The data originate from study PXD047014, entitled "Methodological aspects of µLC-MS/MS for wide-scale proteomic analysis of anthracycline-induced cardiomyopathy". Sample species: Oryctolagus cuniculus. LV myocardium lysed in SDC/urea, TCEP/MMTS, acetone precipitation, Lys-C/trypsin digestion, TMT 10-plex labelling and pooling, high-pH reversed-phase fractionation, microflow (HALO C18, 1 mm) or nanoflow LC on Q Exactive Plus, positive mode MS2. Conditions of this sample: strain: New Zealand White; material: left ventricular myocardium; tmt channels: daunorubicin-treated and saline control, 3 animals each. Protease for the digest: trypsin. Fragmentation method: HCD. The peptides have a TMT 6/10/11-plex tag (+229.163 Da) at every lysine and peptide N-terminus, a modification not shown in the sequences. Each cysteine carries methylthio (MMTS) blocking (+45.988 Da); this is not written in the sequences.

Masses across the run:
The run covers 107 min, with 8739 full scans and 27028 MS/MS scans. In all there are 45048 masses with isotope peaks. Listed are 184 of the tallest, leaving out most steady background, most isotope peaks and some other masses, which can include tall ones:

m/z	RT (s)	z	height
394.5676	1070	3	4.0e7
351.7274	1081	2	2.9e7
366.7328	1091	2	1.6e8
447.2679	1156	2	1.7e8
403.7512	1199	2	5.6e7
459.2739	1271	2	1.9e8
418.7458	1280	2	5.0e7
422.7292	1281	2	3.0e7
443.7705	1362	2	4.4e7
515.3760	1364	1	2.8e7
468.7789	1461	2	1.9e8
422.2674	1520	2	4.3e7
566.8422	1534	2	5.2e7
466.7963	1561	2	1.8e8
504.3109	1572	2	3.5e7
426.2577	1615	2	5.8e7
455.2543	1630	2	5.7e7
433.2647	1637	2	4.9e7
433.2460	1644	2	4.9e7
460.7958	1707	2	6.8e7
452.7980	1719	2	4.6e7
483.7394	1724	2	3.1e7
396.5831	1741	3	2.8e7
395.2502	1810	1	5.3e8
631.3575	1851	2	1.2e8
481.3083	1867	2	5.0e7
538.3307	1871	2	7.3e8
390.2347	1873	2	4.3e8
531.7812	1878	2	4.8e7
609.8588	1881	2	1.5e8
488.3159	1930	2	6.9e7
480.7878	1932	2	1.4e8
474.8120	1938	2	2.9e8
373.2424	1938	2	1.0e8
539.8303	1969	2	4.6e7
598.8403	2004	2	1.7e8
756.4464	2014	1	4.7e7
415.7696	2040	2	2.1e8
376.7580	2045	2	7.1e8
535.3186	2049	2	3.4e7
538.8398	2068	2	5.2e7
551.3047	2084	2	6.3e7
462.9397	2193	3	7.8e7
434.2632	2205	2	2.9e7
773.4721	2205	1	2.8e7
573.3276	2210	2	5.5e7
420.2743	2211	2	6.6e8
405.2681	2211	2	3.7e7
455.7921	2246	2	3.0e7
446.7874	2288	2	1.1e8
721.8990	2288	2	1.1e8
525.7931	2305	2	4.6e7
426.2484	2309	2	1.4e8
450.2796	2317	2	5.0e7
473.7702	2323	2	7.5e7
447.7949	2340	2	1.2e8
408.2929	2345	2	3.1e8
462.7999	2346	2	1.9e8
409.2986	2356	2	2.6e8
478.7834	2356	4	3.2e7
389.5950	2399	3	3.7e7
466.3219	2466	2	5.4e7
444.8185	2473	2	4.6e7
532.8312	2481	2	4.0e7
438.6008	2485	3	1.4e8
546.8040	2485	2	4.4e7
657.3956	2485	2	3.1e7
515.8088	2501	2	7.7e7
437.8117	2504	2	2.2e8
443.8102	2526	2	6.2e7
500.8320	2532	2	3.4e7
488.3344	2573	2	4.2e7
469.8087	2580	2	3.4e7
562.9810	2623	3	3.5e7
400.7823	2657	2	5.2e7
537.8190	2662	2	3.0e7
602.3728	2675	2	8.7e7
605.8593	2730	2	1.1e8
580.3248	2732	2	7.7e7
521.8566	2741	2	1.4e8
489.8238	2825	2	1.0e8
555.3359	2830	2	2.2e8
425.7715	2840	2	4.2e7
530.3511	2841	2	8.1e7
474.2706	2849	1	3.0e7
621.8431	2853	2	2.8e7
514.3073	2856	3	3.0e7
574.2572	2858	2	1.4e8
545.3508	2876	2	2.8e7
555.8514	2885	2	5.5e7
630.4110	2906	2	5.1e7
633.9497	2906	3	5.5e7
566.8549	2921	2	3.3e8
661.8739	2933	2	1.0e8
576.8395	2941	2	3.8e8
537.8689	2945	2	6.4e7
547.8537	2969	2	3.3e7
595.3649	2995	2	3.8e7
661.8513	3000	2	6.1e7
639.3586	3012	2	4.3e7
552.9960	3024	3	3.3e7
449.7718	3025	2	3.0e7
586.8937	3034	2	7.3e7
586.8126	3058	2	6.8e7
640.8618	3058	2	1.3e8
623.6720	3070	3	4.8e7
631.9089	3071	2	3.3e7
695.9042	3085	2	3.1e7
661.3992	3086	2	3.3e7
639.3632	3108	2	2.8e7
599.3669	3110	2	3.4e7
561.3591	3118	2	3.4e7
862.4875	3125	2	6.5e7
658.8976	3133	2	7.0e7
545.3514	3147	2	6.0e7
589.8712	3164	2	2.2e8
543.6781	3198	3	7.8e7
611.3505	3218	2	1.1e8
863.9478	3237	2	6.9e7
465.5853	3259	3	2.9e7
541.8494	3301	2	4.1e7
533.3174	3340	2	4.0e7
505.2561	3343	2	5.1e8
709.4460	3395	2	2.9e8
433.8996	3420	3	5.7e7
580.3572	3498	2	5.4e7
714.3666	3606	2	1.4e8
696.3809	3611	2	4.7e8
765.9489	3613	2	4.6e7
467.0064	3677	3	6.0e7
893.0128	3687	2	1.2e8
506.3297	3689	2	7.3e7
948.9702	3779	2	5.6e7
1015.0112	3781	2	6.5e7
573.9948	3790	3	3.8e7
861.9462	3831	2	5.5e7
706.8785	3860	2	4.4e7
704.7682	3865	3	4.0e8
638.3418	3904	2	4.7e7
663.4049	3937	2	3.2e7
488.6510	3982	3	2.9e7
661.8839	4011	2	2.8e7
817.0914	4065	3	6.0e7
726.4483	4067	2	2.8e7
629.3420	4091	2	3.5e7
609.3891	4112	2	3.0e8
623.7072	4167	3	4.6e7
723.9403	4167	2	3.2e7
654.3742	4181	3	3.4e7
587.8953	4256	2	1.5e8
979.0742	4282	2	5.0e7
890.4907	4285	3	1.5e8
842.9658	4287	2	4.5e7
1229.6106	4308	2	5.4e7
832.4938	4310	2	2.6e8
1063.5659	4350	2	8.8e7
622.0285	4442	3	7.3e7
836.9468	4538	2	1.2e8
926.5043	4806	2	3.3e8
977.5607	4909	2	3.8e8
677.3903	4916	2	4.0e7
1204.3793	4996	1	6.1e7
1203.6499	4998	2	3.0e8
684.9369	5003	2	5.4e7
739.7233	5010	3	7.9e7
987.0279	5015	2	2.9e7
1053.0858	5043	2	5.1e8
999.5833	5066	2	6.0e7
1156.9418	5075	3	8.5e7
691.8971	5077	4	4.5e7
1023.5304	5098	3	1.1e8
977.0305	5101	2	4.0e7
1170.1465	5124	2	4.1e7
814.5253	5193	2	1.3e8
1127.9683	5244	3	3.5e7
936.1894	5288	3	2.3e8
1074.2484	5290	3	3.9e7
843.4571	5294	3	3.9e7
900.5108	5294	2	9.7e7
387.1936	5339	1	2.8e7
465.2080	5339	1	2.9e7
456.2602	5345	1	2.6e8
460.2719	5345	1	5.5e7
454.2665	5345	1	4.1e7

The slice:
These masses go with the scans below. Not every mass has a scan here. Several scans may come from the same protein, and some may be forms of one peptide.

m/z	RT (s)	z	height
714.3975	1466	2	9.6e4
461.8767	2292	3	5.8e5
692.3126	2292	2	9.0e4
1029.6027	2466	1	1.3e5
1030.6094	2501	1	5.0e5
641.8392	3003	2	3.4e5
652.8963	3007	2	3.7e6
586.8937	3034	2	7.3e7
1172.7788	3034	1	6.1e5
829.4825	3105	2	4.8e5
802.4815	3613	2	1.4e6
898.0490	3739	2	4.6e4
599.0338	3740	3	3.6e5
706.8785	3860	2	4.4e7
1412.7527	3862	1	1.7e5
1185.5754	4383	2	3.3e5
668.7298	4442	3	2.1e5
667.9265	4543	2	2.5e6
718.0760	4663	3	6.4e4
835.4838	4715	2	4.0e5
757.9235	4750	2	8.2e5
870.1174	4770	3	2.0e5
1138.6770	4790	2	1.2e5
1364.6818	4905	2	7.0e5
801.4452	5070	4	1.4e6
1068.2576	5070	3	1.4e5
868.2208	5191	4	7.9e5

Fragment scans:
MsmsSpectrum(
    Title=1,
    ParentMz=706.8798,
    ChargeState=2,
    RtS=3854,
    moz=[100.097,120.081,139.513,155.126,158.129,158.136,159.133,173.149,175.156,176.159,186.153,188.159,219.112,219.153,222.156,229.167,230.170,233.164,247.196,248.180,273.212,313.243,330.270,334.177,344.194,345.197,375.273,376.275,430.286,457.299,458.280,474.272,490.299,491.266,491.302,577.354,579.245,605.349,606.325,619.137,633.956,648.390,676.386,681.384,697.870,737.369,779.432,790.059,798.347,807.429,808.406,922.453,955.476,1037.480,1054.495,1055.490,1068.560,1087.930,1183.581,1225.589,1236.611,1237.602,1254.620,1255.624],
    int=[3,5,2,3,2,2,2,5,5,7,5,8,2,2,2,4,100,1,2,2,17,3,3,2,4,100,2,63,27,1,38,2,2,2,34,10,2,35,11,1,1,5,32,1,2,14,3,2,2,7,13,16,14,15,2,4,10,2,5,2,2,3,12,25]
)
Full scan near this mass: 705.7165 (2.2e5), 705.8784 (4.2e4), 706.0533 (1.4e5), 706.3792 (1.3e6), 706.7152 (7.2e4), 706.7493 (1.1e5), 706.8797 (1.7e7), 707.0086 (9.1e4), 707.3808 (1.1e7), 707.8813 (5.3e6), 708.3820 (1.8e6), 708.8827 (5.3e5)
Best candidate: DIFAMDDK (prob. 0.99)
Assignments:
ion	m/z
y1	376.28
y2	491.30
y3	606.33
y4	737.37
y5	808.41
y6	955.48
y7	1068.56
b1	345.20
b2	458.28
b3	605.35
b4	676.39
b5	807.43
b6	922.45
b7	1037.48
y2-NH3	474.27
a2	430.29
a3	577.35
a4	648.39
a5	779.43
p-H2O^2	697.87
internal FA	219.11
immonium F	120.08
tag ion	230.17

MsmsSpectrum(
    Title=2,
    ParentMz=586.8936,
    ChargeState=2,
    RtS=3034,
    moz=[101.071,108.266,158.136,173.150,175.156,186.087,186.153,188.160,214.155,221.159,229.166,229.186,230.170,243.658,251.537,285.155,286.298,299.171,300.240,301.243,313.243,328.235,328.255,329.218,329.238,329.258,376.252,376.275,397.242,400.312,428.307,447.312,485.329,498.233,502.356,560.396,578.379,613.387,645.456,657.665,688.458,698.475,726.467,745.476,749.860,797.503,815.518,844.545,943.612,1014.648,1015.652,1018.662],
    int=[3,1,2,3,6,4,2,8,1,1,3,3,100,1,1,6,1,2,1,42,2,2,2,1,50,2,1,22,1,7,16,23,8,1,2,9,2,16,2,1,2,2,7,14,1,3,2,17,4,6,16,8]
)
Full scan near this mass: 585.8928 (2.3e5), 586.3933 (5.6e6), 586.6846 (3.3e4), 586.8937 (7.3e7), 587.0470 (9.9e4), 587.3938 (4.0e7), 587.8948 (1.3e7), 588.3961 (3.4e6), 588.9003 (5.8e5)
Best candidate: VVGQLAK (prob. 0.90); or VVGQIAK (prob. 0.05)
Assignments (first sequence):
ion	m/z
y1	376.28
y2	447.31
y3	560.40
y4	688.46
y5	745.48
y6	844.55
b1	329.24
b2	428.31
b3	485.33
b4	613.39
b5	726.47
b6	797.50
a1	301.24
a2	400.31
a5	698.48
p-NH3^2	578.38
internal GQ	186.09
internal VGQ	285.16
internal GQL	299.17
immonium Q	101.07
tag ion	230.17

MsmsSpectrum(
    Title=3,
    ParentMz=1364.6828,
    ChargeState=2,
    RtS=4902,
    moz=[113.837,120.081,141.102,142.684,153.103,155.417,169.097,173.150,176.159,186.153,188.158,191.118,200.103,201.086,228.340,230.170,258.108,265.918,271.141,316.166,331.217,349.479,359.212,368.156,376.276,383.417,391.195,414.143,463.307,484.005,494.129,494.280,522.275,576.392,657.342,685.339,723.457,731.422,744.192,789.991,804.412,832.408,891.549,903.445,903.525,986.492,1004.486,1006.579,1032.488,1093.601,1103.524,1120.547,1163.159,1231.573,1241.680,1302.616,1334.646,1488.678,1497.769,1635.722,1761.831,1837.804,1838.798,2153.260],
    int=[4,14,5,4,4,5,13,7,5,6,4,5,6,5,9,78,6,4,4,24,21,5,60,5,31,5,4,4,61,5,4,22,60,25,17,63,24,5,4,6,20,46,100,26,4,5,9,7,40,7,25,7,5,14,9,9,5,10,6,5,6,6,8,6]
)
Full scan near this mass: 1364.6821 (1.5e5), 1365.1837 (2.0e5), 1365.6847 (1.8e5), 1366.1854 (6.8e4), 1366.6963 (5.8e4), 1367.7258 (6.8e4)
Best candidate: EYYFAEAQAADFSDPAFISK (prob. 0.99)
Assignments:
ion	m/z
y1	376.28
y2	463.31
y3	576.39
y4	723.46
y6	891.55
y7	1006.58
y8	1093.60
y12	1497.77
b1	359.21
b2	522.28
b3	685.34
b4	832.41
b5	903.45
b6	1032.49
b7	1103.52
b8	1231.57
b9	1302.62
b11	1488.68
b14	1837.80
y13-H2O^2	804.41
a1	331.22
a2	494.28
a3	657.34
a6	1004.49
internal PA-CO	141.10
internal PA	169.10
internal AQ	200.10
internal AE	201.09
internal AAD	258.11
internal AQA	271.14
internal PAF	316.17
immonium F	120.08
tag ion	230.17
b14 iso1	1838.80

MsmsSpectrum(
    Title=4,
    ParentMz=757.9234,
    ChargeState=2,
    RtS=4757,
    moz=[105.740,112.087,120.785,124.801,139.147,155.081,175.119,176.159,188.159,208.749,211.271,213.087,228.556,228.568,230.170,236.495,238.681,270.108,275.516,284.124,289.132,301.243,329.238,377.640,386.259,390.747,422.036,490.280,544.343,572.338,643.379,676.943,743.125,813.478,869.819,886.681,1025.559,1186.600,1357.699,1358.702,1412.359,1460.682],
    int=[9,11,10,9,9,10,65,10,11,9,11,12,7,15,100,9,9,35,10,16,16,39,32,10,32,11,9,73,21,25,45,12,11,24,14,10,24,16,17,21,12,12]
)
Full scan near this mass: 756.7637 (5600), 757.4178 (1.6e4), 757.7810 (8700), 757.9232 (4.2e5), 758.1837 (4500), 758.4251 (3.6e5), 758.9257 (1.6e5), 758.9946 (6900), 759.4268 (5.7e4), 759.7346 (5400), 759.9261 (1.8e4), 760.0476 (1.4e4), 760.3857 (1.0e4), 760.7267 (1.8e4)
Best candidate: VGWALGPDALMR (prob. 0.99)
Assignments:
ion	m/z
y1	175.12
y4	490.28
y11	1186.60
b1	329.24
b2	386.26
b3	572.34
b4	643.38
b6	813.48
b8	1025.56
y2-NH3	289.13
a1	301.24
a3	544.34
internal GP	155.08
internal PD	213.09
internal GPD	270.11
internal PDA	284.12
immonium R-NH3	112.09
tag ion	230.17

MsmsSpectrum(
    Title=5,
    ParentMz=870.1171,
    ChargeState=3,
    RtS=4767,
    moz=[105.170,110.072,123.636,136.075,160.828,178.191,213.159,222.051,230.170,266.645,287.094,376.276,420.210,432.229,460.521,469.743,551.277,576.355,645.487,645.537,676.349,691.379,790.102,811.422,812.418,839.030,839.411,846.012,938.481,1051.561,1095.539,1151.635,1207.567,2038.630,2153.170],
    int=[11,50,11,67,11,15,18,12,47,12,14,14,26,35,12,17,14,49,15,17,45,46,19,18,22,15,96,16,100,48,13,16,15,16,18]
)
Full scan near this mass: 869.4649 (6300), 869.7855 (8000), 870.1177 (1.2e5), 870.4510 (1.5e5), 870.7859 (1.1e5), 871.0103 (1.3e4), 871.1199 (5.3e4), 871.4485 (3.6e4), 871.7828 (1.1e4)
Best candidate: DSPFYVLVETAGSGAGHDAEK (prob. 0.90)
Assignments:
ion	m/z
y1	376.28
y3	576.36
y4	691.38
b2	432.23
b4	676.35
b5	839.41
b6	938.48
b7	1051.56
y7-H2O^2	469.74
a5	811.42
internal VL	213.16
immonium H	110.07
immonium Y	136.08
tag ion	230.17

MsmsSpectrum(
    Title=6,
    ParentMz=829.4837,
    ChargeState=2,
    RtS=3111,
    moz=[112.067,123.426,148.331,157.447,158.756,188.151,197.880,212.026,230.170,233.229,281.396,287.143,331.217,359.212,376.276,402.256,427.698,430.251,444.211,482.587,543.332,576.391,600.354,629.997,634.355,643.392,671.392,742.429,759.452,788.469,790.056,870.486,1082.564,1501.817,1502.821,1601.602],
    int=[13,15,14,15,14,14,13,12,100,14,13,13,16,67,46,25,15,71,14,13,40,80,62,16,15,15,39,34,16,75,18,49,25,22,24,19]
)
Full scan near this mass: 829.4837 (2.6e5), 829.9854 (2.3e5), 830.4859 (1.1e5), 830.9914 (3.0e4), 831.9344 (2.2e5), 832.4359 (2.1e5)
Best candidate: EALGAAQPDSLK (prob. 0.99)
Assignments:
ion	m/z
y1	376.28
y3	576.39
y5	788.47
b1	359.21
b2	430.25
b3	543.33
b4	600.35
b5	671.39
b6	742.43
b7	870.49
b9	1082.56
a1	331.22
a2	402.26
a5	643.39
tag ion	230.17

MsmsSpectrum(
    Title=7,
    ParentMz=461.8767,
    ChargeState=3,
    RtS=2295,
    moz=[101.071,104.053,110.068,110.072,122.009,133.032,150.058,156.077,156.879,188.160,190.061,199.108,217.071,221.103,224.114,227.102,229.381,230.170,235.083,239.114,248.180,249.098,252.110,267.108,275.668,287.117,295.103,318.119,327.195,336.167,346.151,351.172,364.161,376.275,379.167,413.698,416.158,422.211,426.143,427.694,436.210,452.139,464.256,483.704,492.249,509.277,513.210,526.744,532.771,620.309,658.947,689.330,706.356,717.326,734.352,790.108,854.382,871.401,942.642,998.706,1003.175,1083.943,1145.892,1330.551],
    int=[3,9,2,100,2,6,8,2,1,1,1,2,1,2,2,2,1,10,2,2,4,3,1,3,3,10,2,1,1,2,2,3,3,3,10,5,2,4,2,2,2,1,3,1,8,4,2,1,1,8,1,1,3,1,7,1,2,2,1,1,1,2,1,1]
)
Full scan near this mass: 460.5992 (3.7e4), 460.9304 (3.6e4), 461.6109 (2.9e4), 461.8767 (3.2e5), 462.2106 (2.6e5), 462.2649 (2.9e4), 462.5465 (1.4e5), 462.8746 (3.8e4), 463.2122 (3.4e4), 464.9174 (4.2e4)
Best candidate: CLQNHPEHM (prob. 0.99)
Assignments:
ion	m/z
y1	150.06
y2	287.12
y3	416.16
y4	513.21
b1	379.17
b2	492.25
b3	620.31
b4	734.35
b5^2	436.21
b4-NH3	717.33
b5-NH3	854.38
b5-NH3^2	427.69
a1	351.17
a2	464.26
a4	706.36
internal PE-CO	199.11
internal NH-CO	224.11
internal PE	227.10
internal EH-CO	239.11
internal EH-H2O	249.10
internal NH	252.11
internal EH	267.11
internal HPE-H2O	346.15
internal HPE	364.16
immonium Q	101.07
immonium M	104.05
immonium H	110.07
tag ion	230.17

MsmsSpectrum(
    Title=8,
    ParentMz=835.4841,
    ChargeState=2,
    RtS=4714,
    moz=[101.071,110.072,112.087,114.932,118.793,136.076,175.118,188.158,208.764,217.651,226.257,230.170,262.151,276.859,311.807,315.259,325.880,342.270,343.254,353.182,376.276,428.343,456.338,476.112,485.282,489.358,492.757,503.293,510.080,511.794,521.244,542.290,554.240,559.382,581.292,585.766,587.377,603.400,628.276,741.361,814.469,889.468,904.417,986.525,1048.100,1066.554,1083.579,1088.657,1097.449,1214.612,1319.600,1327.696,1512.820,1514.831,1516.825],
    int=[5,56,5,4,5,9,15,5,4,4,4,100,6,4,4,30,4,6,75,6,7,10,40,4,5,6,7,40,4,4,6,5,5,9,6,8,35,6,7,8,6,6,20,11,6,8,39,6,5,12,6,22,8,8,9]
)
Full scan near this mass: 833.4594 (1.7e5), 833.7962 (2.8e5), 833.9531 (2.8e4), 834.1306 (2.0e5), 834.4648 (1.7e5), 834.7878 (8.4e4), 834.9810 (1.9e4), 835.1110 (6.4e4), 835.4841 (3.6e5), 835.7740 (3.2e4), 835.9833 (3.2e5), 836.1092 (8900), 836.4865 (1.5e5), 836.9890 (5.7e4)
Best candidate: IIMPPSALDQLSR (prob. 0.99)
Assignments:
ion	m/z
y1	175.12
y2	262.15
y4	503.29
y8	889.47
y9	986.53
y10	1083.58
y10^2	542.29
y11	1214.61
y12	1327.70
b1	343.25
b2	456.34
b3	587.38
y4-H2O	485.28
y10-NH3	1066.55
a1	315.26
a2	428.34
a3	559.38
internal PPSA	353.18
internal PPSALD	581.29
immonium Q	101.07
immonium R-NH3	112.09
tag ion	230.17

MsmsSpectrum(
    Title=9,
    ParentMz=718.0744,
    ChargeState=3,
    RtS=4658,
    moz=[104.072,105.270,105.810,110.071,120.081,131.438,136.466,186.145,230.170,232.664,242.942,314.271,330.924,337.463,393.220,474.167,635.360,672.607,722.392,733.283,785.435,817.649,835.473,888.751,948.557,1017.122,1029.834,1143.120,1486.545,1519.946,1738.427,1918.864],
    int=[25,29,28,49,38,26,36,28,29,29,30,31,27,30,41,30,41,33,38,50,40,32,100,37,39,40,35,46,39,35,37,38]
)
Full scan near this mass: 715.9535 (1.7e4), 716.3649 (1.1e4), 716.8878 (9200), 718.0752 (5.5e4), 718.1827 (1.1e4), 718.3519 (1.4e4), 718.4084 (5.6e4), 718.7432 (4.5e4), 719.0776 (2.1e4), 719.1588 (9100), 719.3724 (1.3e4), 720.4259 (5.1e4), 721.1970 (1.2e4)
Best candidate: GLVPTDYVEILSSDGK at M+1 (prob. 0.65)
Assignments:
ion	m/z
y4	635.36
y5	722.39
y6	835.47
y7	948.56
tag ion	230.17

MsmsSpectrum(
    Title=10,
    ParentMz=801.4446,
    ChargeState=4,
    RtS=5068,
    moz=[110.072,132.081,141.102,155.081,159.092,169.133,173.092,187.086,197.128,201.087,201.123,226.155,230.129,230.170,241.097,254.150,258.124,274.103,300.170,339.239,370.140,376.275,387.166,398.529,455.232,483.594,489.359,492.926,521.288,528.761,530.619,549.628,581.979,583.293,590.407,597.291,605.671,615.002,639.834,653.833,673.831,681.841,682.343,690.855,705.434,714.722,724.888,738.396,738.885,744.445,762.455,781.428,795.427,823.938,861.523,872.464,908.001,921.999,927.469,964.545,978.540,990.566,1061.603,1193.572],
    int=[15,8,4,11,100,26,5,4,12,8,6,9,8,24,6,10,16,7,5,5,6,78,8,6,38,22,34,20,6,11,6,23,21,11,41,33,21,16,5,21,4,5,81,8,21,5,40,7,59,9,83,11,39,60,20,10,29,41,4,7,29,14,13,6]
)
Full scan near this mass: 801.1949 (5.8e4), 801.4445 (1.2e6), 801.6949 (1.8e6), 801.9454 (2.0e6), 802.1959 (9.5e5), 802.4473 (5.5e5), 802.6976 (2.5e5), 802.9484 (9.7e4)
Best candidate: ERGPEEEHLGLLGPVIWAEVGDTIK (prob. 0.99)
Assignments:
ion	m/z
y1	376.28
y2	489.36
y3	590.41
y4	705.43
y5	762.46
y6	861.52
y7	990.57
y8	1061.60
b6	927.47
b7^2	528.76
b8	1193.57
b8^2	597.29
b8^3	398.53
b9^2	653.83
b10^2	682.34
b10^3	455.23
b11^2	738.89
b11^3	492.93
b12^2	795.43
b12^3	530.62
b13^2	823.94
b13^3	549.63
b14^2	872.46
b14^3	581.98
b15^2	922.00
b15^3	615.00
b16^2	978.54
b17^3	714.72
b18^3	738.40
y5-H2O	744.45
b10-NH3^2	673.83
internal GP	155.08
internal PV-CO	169.13
internal AE-CO	173.09
internal PV	197.13
internal AE	201.09
internal WA-CO	230.13
internal GPV	254.15
internal WA	258.12
internal GDT	274.10
internal IW	300.17
internal WAE	387.17
immonium H	110.07
immonium W	159.09
tag ion	230.17

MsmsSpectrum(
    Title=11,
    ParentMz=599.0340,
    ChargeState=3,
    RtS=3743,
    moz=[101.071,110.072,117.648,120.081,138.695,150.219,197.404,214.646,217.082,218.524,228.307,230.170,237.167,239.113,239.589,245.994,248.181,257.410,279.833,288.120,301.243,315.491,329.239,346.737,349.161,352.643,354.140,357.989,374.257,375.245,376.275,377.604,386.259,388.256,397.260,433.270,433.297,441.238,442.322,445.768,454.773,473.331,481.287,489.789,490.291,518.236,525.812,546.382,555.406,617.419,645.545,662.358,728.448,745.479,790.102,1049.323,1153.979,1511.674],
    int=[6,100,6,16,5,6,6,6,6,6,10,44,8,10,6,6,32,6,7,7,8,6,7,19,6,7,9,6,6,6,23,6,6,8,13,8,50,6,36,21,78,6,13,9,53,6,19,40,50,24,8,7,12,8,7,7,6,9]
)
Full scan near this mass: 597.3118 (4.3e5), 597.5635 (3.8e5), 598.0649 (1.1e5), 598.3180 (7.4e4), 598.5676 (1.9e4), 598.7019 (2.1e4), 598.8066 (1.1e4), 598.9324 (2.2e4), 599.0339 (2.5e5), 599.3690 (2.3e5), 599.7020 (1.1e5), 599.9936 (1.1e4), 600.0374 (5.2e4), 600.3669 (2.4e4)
Best candidate: VLLHTDAAQALGK (prob. 0.99)
Assignments:
ion	m/z
y1	376.28
y2	433.30
y3	546.38
y4	617.42
y5	745.48
b1	329.24
b2	442.32
b3	555.41
b4^2	346.74
b5^2	397.26
b6^2	454.77
b7^2	490.29
b8^2	525.81
y5-NH3	728.45
b5-H2O^2	388.26
b6-H2O^2	445.77
b7-H2O^2	481.29
a1	301.24
internal TD	217.08
internal HT	239.11
internal TDA	288.12
internal HTD	354.14
immonium Q	101.07
immonium H	110.07
tag ion	230.17

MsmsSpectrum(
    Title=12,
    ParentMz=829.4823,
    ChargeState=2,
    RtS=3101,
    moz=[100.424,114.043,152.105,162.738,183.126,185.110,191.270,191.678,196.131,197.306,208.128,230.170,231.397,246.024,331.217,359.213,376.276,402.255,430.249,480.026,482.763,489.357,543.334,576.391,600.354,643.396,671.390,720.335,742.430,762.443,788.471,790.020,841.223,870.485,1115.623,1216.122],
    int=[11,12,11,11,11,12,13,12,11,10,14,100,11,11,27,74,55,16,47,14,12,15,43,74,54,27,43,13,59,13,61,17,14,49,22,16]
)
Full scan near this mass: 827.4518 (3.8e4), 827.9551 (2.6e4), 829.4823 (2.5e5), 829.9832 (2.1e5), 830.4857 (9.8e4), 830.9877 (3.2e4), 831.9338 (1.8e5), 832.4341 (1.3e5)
Same precursor as scan 6 and at about the same time. The peaks in common include scan 6's b3, b4, b5, b6, b7, y1, y3 and y5.
Best candidate: EALGAAQPDSLK (prob. 0.99)
Assignments:
ion	m/z
y1	376.28
y2	489.36
y3	576.39
y5	788.47
y9	1115.62
b1	359.21
b2	430.25
b3	543.33
b4	600.35
b5	671.39
b6	742.43
b7	870.49
a1	331.22
a2	402.26
a5	643.40
tag ion	230.17

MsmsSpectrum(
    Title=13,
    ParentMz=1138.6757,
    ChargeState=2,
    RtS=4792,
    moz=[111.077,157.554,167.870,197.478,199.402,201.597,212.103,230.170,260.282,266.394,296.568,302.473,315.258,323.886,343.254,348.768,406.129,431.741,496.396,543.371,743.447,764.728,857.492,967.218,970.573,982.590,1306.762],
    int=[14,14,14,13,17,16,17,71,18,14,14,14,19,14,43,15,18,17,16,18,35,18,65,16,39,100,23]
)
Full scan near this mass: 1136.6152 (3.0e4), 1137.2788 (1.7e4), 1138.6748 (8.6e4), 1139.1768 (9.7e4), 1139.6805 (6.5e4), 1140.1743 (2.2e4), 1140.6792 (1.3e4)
Best candidate: ILSAENIPNLPPGGGLAGK (prob. 0.90)
Assignments:
ion	m/z
y9	982.59
y12	1306.76
b1	343.25
b3	543.37
b5	743.45
b6	857.49
b7	970.57
a1	315.26
internal PN	212.10
tag ion	230.17

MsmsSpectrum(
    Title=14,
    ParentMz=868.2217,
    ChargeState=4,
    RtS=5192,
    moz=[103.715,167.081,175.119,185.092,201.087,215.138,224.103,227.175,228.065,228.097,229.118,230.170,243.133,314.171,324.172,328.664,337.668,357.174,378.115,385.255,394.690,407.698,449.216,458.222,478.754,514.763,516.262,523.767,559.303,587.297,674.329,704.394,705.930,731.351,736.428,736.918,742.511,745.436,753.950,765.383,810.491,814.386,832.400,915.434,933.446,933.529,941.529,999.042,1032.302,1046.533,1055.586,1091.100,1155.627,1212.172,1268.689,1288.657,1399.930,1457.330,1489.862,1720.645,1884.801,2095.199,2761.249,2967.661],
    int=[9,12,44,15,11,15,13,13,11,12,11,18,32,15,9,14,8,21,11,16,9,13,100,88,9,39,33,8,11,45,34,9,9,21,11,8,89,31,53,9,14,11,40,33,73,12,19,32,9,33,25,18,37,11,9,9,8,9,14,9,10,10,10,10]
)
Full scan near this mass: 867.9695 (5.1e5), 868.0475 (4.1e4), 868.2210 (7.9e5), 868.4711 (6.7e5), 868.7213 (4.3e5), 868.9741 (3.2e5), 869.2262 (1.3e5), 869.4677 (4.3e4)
Best candidate: DGNASGTTLLEALDCILPPTRPTDKPLR at M+1 (prob. 0.99)
Assignments:
ion	m/z
y1	175.12
y3	385.26
y4	742.51
y11^2	753.95
y12^2	810.49
y14^2	941.53
y15^2	999.04
y16^2	1055.59
y17^2	1091.10
y18^2	1155.63
y19^2	1212.17
b3	516.26
b4	587.30
b5	674.33
b6	731.35
b7	832.40
b8	933.45
b9	1046.53
b11	1288.66
y11-NH3	1489.86
y11-NH3^2	745.44
b7-H2O	814.39
b8-H2O	915.43
a4	559.30
internal EA	201.09
internal TL	215.14
internal LL	227.18
internal LD	229.12
internal LE	243.13
internal LEA	314.17
internal LDC	378.12
tag ion	230.17

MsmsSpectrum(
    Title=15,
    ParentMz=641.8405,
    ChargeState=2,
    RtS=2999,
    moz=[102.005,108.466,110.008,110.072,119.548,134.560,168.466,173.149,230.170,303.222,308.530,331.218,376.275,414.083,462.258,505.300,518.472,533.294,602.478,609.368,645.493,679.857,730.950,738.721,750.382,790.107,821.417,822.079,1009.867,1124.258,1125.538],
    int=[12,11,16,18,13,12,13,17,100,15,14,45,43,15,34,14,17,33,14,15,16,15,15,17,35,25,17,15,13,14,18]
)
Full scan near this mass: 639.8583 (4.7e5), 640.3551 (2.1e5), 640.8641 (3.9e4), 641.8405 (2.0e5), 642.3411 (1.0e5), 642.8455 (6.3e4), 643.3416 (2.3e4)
Best candidate: TMAPCQK (prob. 0.85)
Assignments:
ion	m/z
y1	376.28
y4	750.38
y5	821.42
b1	331.22
b2	462.26
b3	533.29
a1	303.22
a3	505.30
tag ion	230.17

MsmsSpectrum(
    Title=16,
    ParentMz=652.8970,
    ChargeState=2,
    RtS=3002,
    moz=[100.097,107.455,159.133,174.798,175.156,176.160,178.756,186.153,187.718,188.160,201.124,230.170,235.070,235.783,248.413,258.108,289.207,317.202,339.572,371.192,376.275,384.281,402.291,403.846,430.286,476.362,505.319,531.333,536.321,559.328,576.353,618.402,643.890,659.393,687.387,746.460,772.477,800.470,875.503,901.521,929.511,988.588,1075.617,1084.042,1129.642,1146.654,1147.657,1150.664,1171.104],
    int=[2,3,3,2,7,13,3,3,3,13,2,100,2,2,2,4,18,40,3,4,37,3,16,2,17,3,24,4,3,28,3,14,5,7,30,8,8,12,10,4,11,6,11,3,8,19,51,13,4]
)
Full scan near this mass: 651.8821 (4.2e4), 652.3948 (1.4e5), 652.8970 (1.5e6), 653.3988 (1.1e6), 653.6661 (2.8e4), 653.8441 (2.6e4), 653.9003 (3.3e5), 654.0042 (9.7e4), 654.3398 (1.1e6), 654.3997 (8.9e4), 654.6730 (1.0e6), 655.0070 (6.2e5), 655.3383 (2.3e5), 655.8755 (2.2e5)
Best candidate: SIEQLEK (prob. 0.90)
Assignments:
ion	m/z
y1	376.28
y2	505.32
y3	618.40
y4	746.46
y5	875.50
y6	988.59
b1	317.20
b2	430.29
b3	559.33
b4	687.39
b5	800.47
b6	929.51
a1	289.21
a2	402.29
a3	531.33
a4	659.39
a5	772.48
a6	901.52
p-H2O^2	643.89
internal EQ	258.11
internal IEQ	371.19
tag ion	230.17

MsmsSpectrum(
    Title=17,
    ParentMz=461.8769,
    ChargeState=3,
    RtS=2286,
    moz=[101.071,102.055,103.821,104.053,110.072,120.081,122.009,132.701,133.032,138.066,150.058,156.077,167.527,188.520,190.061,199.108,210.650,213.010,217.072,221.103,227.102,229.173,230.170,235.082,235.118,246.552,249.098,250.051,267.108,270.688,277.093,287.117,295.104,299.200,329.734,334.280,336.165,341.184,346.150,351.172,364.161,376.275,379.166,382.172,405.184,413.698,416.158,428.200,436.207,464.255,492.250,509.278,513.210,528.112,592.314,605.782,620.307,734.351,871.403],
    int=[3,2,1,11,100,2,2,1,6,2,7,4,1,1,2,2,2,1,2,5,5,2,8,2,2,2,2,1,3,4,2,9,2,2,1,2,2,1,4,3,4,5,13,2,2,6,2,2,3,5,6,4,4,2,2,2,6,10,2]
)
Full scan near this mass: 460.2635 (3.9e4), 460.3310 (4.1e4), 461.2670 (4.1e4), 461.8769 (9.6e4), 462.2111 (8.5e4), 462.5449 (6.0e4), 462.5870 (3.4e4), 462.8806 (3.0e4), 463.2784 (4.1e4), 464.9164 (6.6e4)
Same precursor as scan 7 and at about the same time. Shared peaks include that scan's b2, b3, b4, b5^2, y1, y2, y3 and y4.
Best candidate: CLQNHPEHM (prob. 0.99)
Assignments:
ion	m/z
y1	150.06
y2	287.12
y3	416.16
y4	513.21
b1	379.17
b2	492.25
b3	620.31
b4	734.35
b5	871.40
b5^2	436.21
a1	351.17
a2	464.26
a3	592.31
internal PE-CO	199.11
internal PE	227.10
internal HP	235.12
internal EH-H2O	249.10
internal EH	267.11
internal HPE-H2O	346.15
internal HPE	364.16
immonium Q	101.07
immonium E	102.06
immonium M	104.05
immonium H	110.07
tag ion	230.17

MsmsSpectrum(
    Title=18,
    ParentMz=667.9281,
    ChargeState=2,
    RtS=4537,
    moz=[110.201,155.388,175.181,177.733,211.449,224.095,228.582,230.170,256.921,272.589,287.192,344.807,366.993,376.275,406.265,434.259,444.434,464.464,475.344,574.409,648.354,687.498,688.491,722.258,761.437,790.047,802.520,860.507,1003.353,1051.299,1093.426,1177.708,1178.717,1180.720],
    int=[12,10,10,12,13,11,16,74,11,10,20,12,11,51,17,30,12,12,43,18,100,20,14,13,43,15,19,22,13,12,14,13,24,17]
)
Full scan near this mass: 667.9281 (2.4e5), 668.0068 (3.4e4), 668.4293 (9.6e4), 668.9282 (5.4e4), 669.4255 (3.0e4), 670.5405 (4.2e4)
Best candidate: GFVDLVVK (prob. 0.99)
Assignments:
ion	m/z
y1	376.28
y2	475.34
y3	574.41
y4	687.50
y5	802.52
b1	287.19
b2	434.26
b4	648.35
b5	761.44
b6	860.51
a2	406.27
tag ion	230.17

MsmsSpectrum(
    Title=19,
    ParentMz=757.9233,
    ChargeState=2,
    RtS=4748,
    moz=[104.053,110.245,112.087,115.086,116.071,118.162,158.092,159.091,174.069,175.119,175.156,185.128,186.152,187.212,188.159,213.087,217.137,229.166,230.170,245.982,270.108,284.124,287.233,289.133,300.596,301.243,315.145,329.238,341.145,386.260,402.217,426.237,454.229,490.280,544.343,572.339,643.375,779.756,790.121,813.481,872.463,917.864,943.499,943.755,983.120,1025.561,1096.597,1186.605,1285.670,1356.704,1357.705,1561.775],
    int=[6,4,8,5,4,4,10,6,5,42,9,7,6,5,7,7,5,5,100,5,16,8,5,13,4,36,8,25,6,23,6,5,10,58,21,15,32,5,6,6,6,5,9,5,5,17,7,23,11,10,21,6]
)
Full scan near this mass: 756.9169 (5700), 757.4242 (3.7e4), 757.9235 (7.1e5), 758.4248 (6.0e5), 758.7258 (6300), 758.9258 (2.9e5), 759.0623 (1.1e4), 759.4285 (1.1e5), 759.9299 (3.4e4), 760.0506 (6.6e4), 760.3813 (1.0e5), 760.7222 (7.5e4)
Same precursor as scan 4 and at about the same time. Recurring here: scan 4's b2, b3, b4, b6, b8, y1, y4 and y11.
Best candidate: VGWALGPDALMR (prob. 0.99)
Assignments:
ion	m/z
y1	175.12
y4	490.28
y8	872.46
y9	943.50
y11	1186.61
b1	329.24
b2	386.26
b3	572.34
b4	643.38
b6	813.48
b8	1025.56
b9	1096.60
y1-NH3	158.09
y2-NH3	289.13
y3-NH3	402.22
a1	301.24
a3	544.34
internal AL	185.13
internal PD	213.09
internal GPD	270.11
internal PDA	284.12
internal GWA	315.15
internal GPDA	341.15
immonium M	104.05
immonium R-NH3	112.09
immonium W	159.09
tag ion	230.17

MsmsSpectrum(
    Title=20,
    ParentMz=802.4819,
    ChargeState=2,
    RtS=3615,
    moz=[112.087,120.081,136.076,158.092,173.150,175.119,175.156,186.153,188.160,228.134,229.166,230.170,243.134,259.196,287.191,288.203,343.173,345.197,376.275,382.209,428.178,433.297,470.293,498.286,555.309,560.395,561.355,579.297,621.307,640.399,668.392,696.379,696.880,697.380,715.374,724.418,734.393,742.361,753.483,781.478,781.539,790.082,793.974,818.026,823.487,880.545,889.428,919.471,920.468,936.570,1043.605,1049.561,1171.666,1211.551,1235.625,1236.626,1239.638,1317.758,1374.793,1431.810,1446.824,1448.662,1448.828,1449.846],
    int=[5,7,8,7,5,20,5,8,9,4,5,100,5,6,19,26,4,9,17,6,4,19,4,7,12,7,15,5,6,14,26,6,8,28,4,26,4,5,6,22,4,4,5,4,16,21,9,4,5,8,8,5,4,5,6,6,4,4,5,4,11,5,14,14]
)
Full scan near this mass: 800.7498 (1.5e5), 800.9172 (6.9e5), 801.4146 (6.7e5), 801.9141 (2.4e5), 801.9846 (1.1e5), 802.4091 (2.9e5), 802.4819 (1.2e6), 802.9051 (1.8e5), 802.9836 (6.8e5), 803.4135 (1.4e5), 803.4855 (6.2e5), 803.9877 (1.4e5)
Best candidate: GPNGLLVYQGK (prob. 0.99)
Assignments:
ion	m/z
y1	376.28
y2	433.30
y3	561.36
y4	724.42
y5	823.49
y6	936.57
b1	287.19
b3	498.29
b4	555.31
b5	668.39
b6	781.48
b7	880.55
b8	1043.61
b9	1171.67
a1	259.20
a3	470.29
a5	640.40
a6	753.48
p-NH3^2	793.97
internal PNGL	382.21
immonium Y	136.08
tag ion	230.17

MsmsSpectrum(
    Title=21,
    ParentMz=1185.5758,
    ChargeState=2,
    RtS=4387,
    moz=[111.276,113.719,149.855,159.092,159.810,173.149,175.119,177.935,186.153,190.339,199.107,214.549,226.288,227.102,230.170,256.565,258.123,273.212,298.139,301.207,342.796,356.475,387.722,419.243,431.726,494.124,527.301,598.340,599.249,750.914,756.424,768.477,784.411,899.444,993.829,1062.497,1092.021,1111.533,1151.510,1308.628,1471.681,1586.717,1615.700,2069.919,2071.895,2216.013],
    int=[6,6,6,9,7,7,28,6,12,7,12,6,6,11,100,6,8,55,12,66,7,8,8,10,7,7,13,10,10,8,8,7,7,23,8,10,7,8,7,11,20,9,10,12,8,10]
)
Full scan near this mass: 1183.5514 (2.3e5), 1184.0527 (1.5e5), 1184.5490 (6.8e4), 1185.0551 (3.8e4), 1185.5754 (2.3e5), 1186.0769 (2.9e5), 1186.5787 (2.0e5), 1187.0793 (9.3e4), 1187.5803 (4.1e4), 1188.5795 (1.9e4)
Best candidate: APEAWDYSQGFVNQEMIR (prob. 0.90)
Assignments:
ion	m/z
y1	175.12
y3	419.24
y11	1308.63
y12	1471.68
y13	1586.72
y17	2069.92
b1	301.21
b3	527.30
b4	598.34
b5	784.41
b6	899.44
b7	1062.50
a1	273.21
a5	756.42
internal PE-CO	199.11
internal PE	227.10
internal AW	258.12
internal PEA	298.14
immonium W	159.09
tag ion	230.17

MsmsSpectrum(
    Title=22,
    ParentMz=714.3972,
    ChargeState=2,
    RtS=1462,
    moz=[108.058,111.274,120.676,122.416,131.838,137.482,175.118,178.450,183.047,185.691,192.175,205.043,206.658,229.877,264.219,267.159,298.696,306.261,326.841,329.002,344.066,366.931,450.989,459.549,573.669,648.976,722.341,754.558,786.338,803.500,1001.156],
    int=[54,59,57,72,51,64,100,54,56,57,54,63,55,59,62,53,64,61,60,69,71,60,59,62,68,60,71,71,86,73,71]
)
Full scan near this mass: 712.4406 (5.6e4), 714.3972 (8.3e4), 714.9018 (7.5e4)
Best candidate: not identified

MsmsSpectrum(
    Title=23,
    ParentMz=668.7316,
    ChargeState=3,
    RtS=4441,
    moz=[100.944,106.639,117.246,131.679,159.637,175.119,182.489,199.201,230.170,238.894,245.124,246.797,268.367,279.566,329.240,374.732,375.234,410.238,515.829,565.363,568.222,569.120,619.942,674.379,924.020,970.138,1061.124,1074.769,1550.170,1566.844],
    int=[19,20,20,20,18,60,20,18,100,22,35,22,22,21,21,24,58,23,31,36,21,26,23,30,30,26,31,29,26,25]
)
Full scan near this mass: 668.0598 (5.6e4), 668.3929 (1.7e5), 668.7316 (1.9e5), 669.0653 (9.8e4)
Best candidate: VNKVMVAEALDISR at M+1 (prob. 0.85)
Assignments:
ion	m/z
y1	175.12
y3	375.23
y6	674.38
b1	329.24
b5^2	515.83
b6^2	565.36
y2-NH3	245.12
tag ion	230.17

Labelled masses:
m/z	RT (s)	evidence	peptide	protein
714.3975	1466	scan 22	unknown	-
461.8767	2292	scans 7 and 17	CLQNHPEHM	GPD1
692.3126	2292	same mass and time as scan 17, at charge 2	CLQNHPEHM	GPD1
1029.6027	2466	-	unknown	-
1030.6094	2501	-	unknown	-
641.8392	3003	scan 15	TMAPCQK	HSPA9
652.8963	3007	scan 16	SIEQLEK	GPD1
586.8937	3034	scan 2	VVGQLAK	SUCLG2
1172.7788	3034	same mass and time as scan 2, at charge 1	VVGQLAK	SUCLG2
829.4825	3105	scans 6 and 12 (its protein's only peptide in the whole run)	EALGAAQPDSLK	CAND2 (rests on one peptide)
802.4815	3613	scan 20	GPNGLLVYQGK	CYB5R3
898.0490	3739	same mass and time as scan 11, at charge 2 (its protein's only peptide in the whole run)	VLLHTDAAQALGK	SCLY (rests on one peptide)
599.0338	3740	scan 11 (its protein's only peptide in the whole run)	VLLHTDAAQALGK	SCLY (rests on one peptide)
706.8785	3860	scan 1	DIFAMDDK	SUCLG2
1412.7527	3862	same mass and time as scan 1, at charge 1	DIFAMDDK	SUCLG2
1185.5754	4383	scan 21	APEAWDYSQGFVNQEMIR	CYB5R3
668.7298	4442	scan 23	VNKVMVAEALDISR at M+1	SUCLG2
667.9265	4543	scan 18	GFVDLVVK	CYB5R3
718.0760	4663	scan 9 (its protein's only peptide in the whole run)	GLVPTDYVEILSSDGK at M+1 (uncertain)	SNX9, if the peptide is right (rests on one peptide)
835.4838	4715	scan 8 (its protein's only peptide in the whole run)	IIMPPSALDQLSR	UFD1 (rests on one peptide)
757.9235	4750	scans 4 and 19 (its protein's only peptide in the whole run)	VGWALGPDALMR	KYAT1 (rests on one peptide)
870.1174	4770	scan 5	DSPFYVLVETAGSGAGHDAEK	D2HGDH
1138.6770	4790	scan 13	ILSAENIPNLPPGGGLAGK	PPM1B
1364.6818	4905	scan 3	EYYFAEAQAADFSDPAFISK	SERPIND1
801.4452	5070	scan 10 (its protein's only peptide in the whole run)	ERGPEEEHLGLLGPVIWAEVGDTIK	Ceruloplasmin (A0A5F9CI66) (rests on one peptide)
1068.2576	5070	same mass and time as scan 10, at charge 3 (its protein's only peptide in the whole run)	ERGPEEEHLGLLGPVIWAEVGDTIK	Ceruloplasmin (A0A5F9CI66) (rests on one peptide)
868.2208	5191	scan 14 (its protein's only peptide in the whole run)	DGNASGTTLLEALDCILPPTRPTDKPLR at M+1	EEF1A1 (rests on one peptide)

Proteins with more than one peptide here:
- Scans 1, 2 and 23: 3 peptides of Succinate--CoA ligase [GDP-forming] subunit beta, mitochondrial (SUCLG2, A0A5F9D3E7). These scans cover residues 123-129, 148-161 and 283-290 of its 443 residues.
- Scans 7, 16 and 17: 2 peptides of Glycerol-3-phosphate dehydrogenase [NAD(+)], cytoplasmic (GPD1, P08507). These scans cover residues 283-289 and 341-349 of its 349 residues.
- Scans 18, 20 and 21: 3 peptides of NADH-cytochrome b5 reductase (CYB5R3, G1T705). These scans cover residues 74-81, 114-124 and 212-229 of its 271 residues.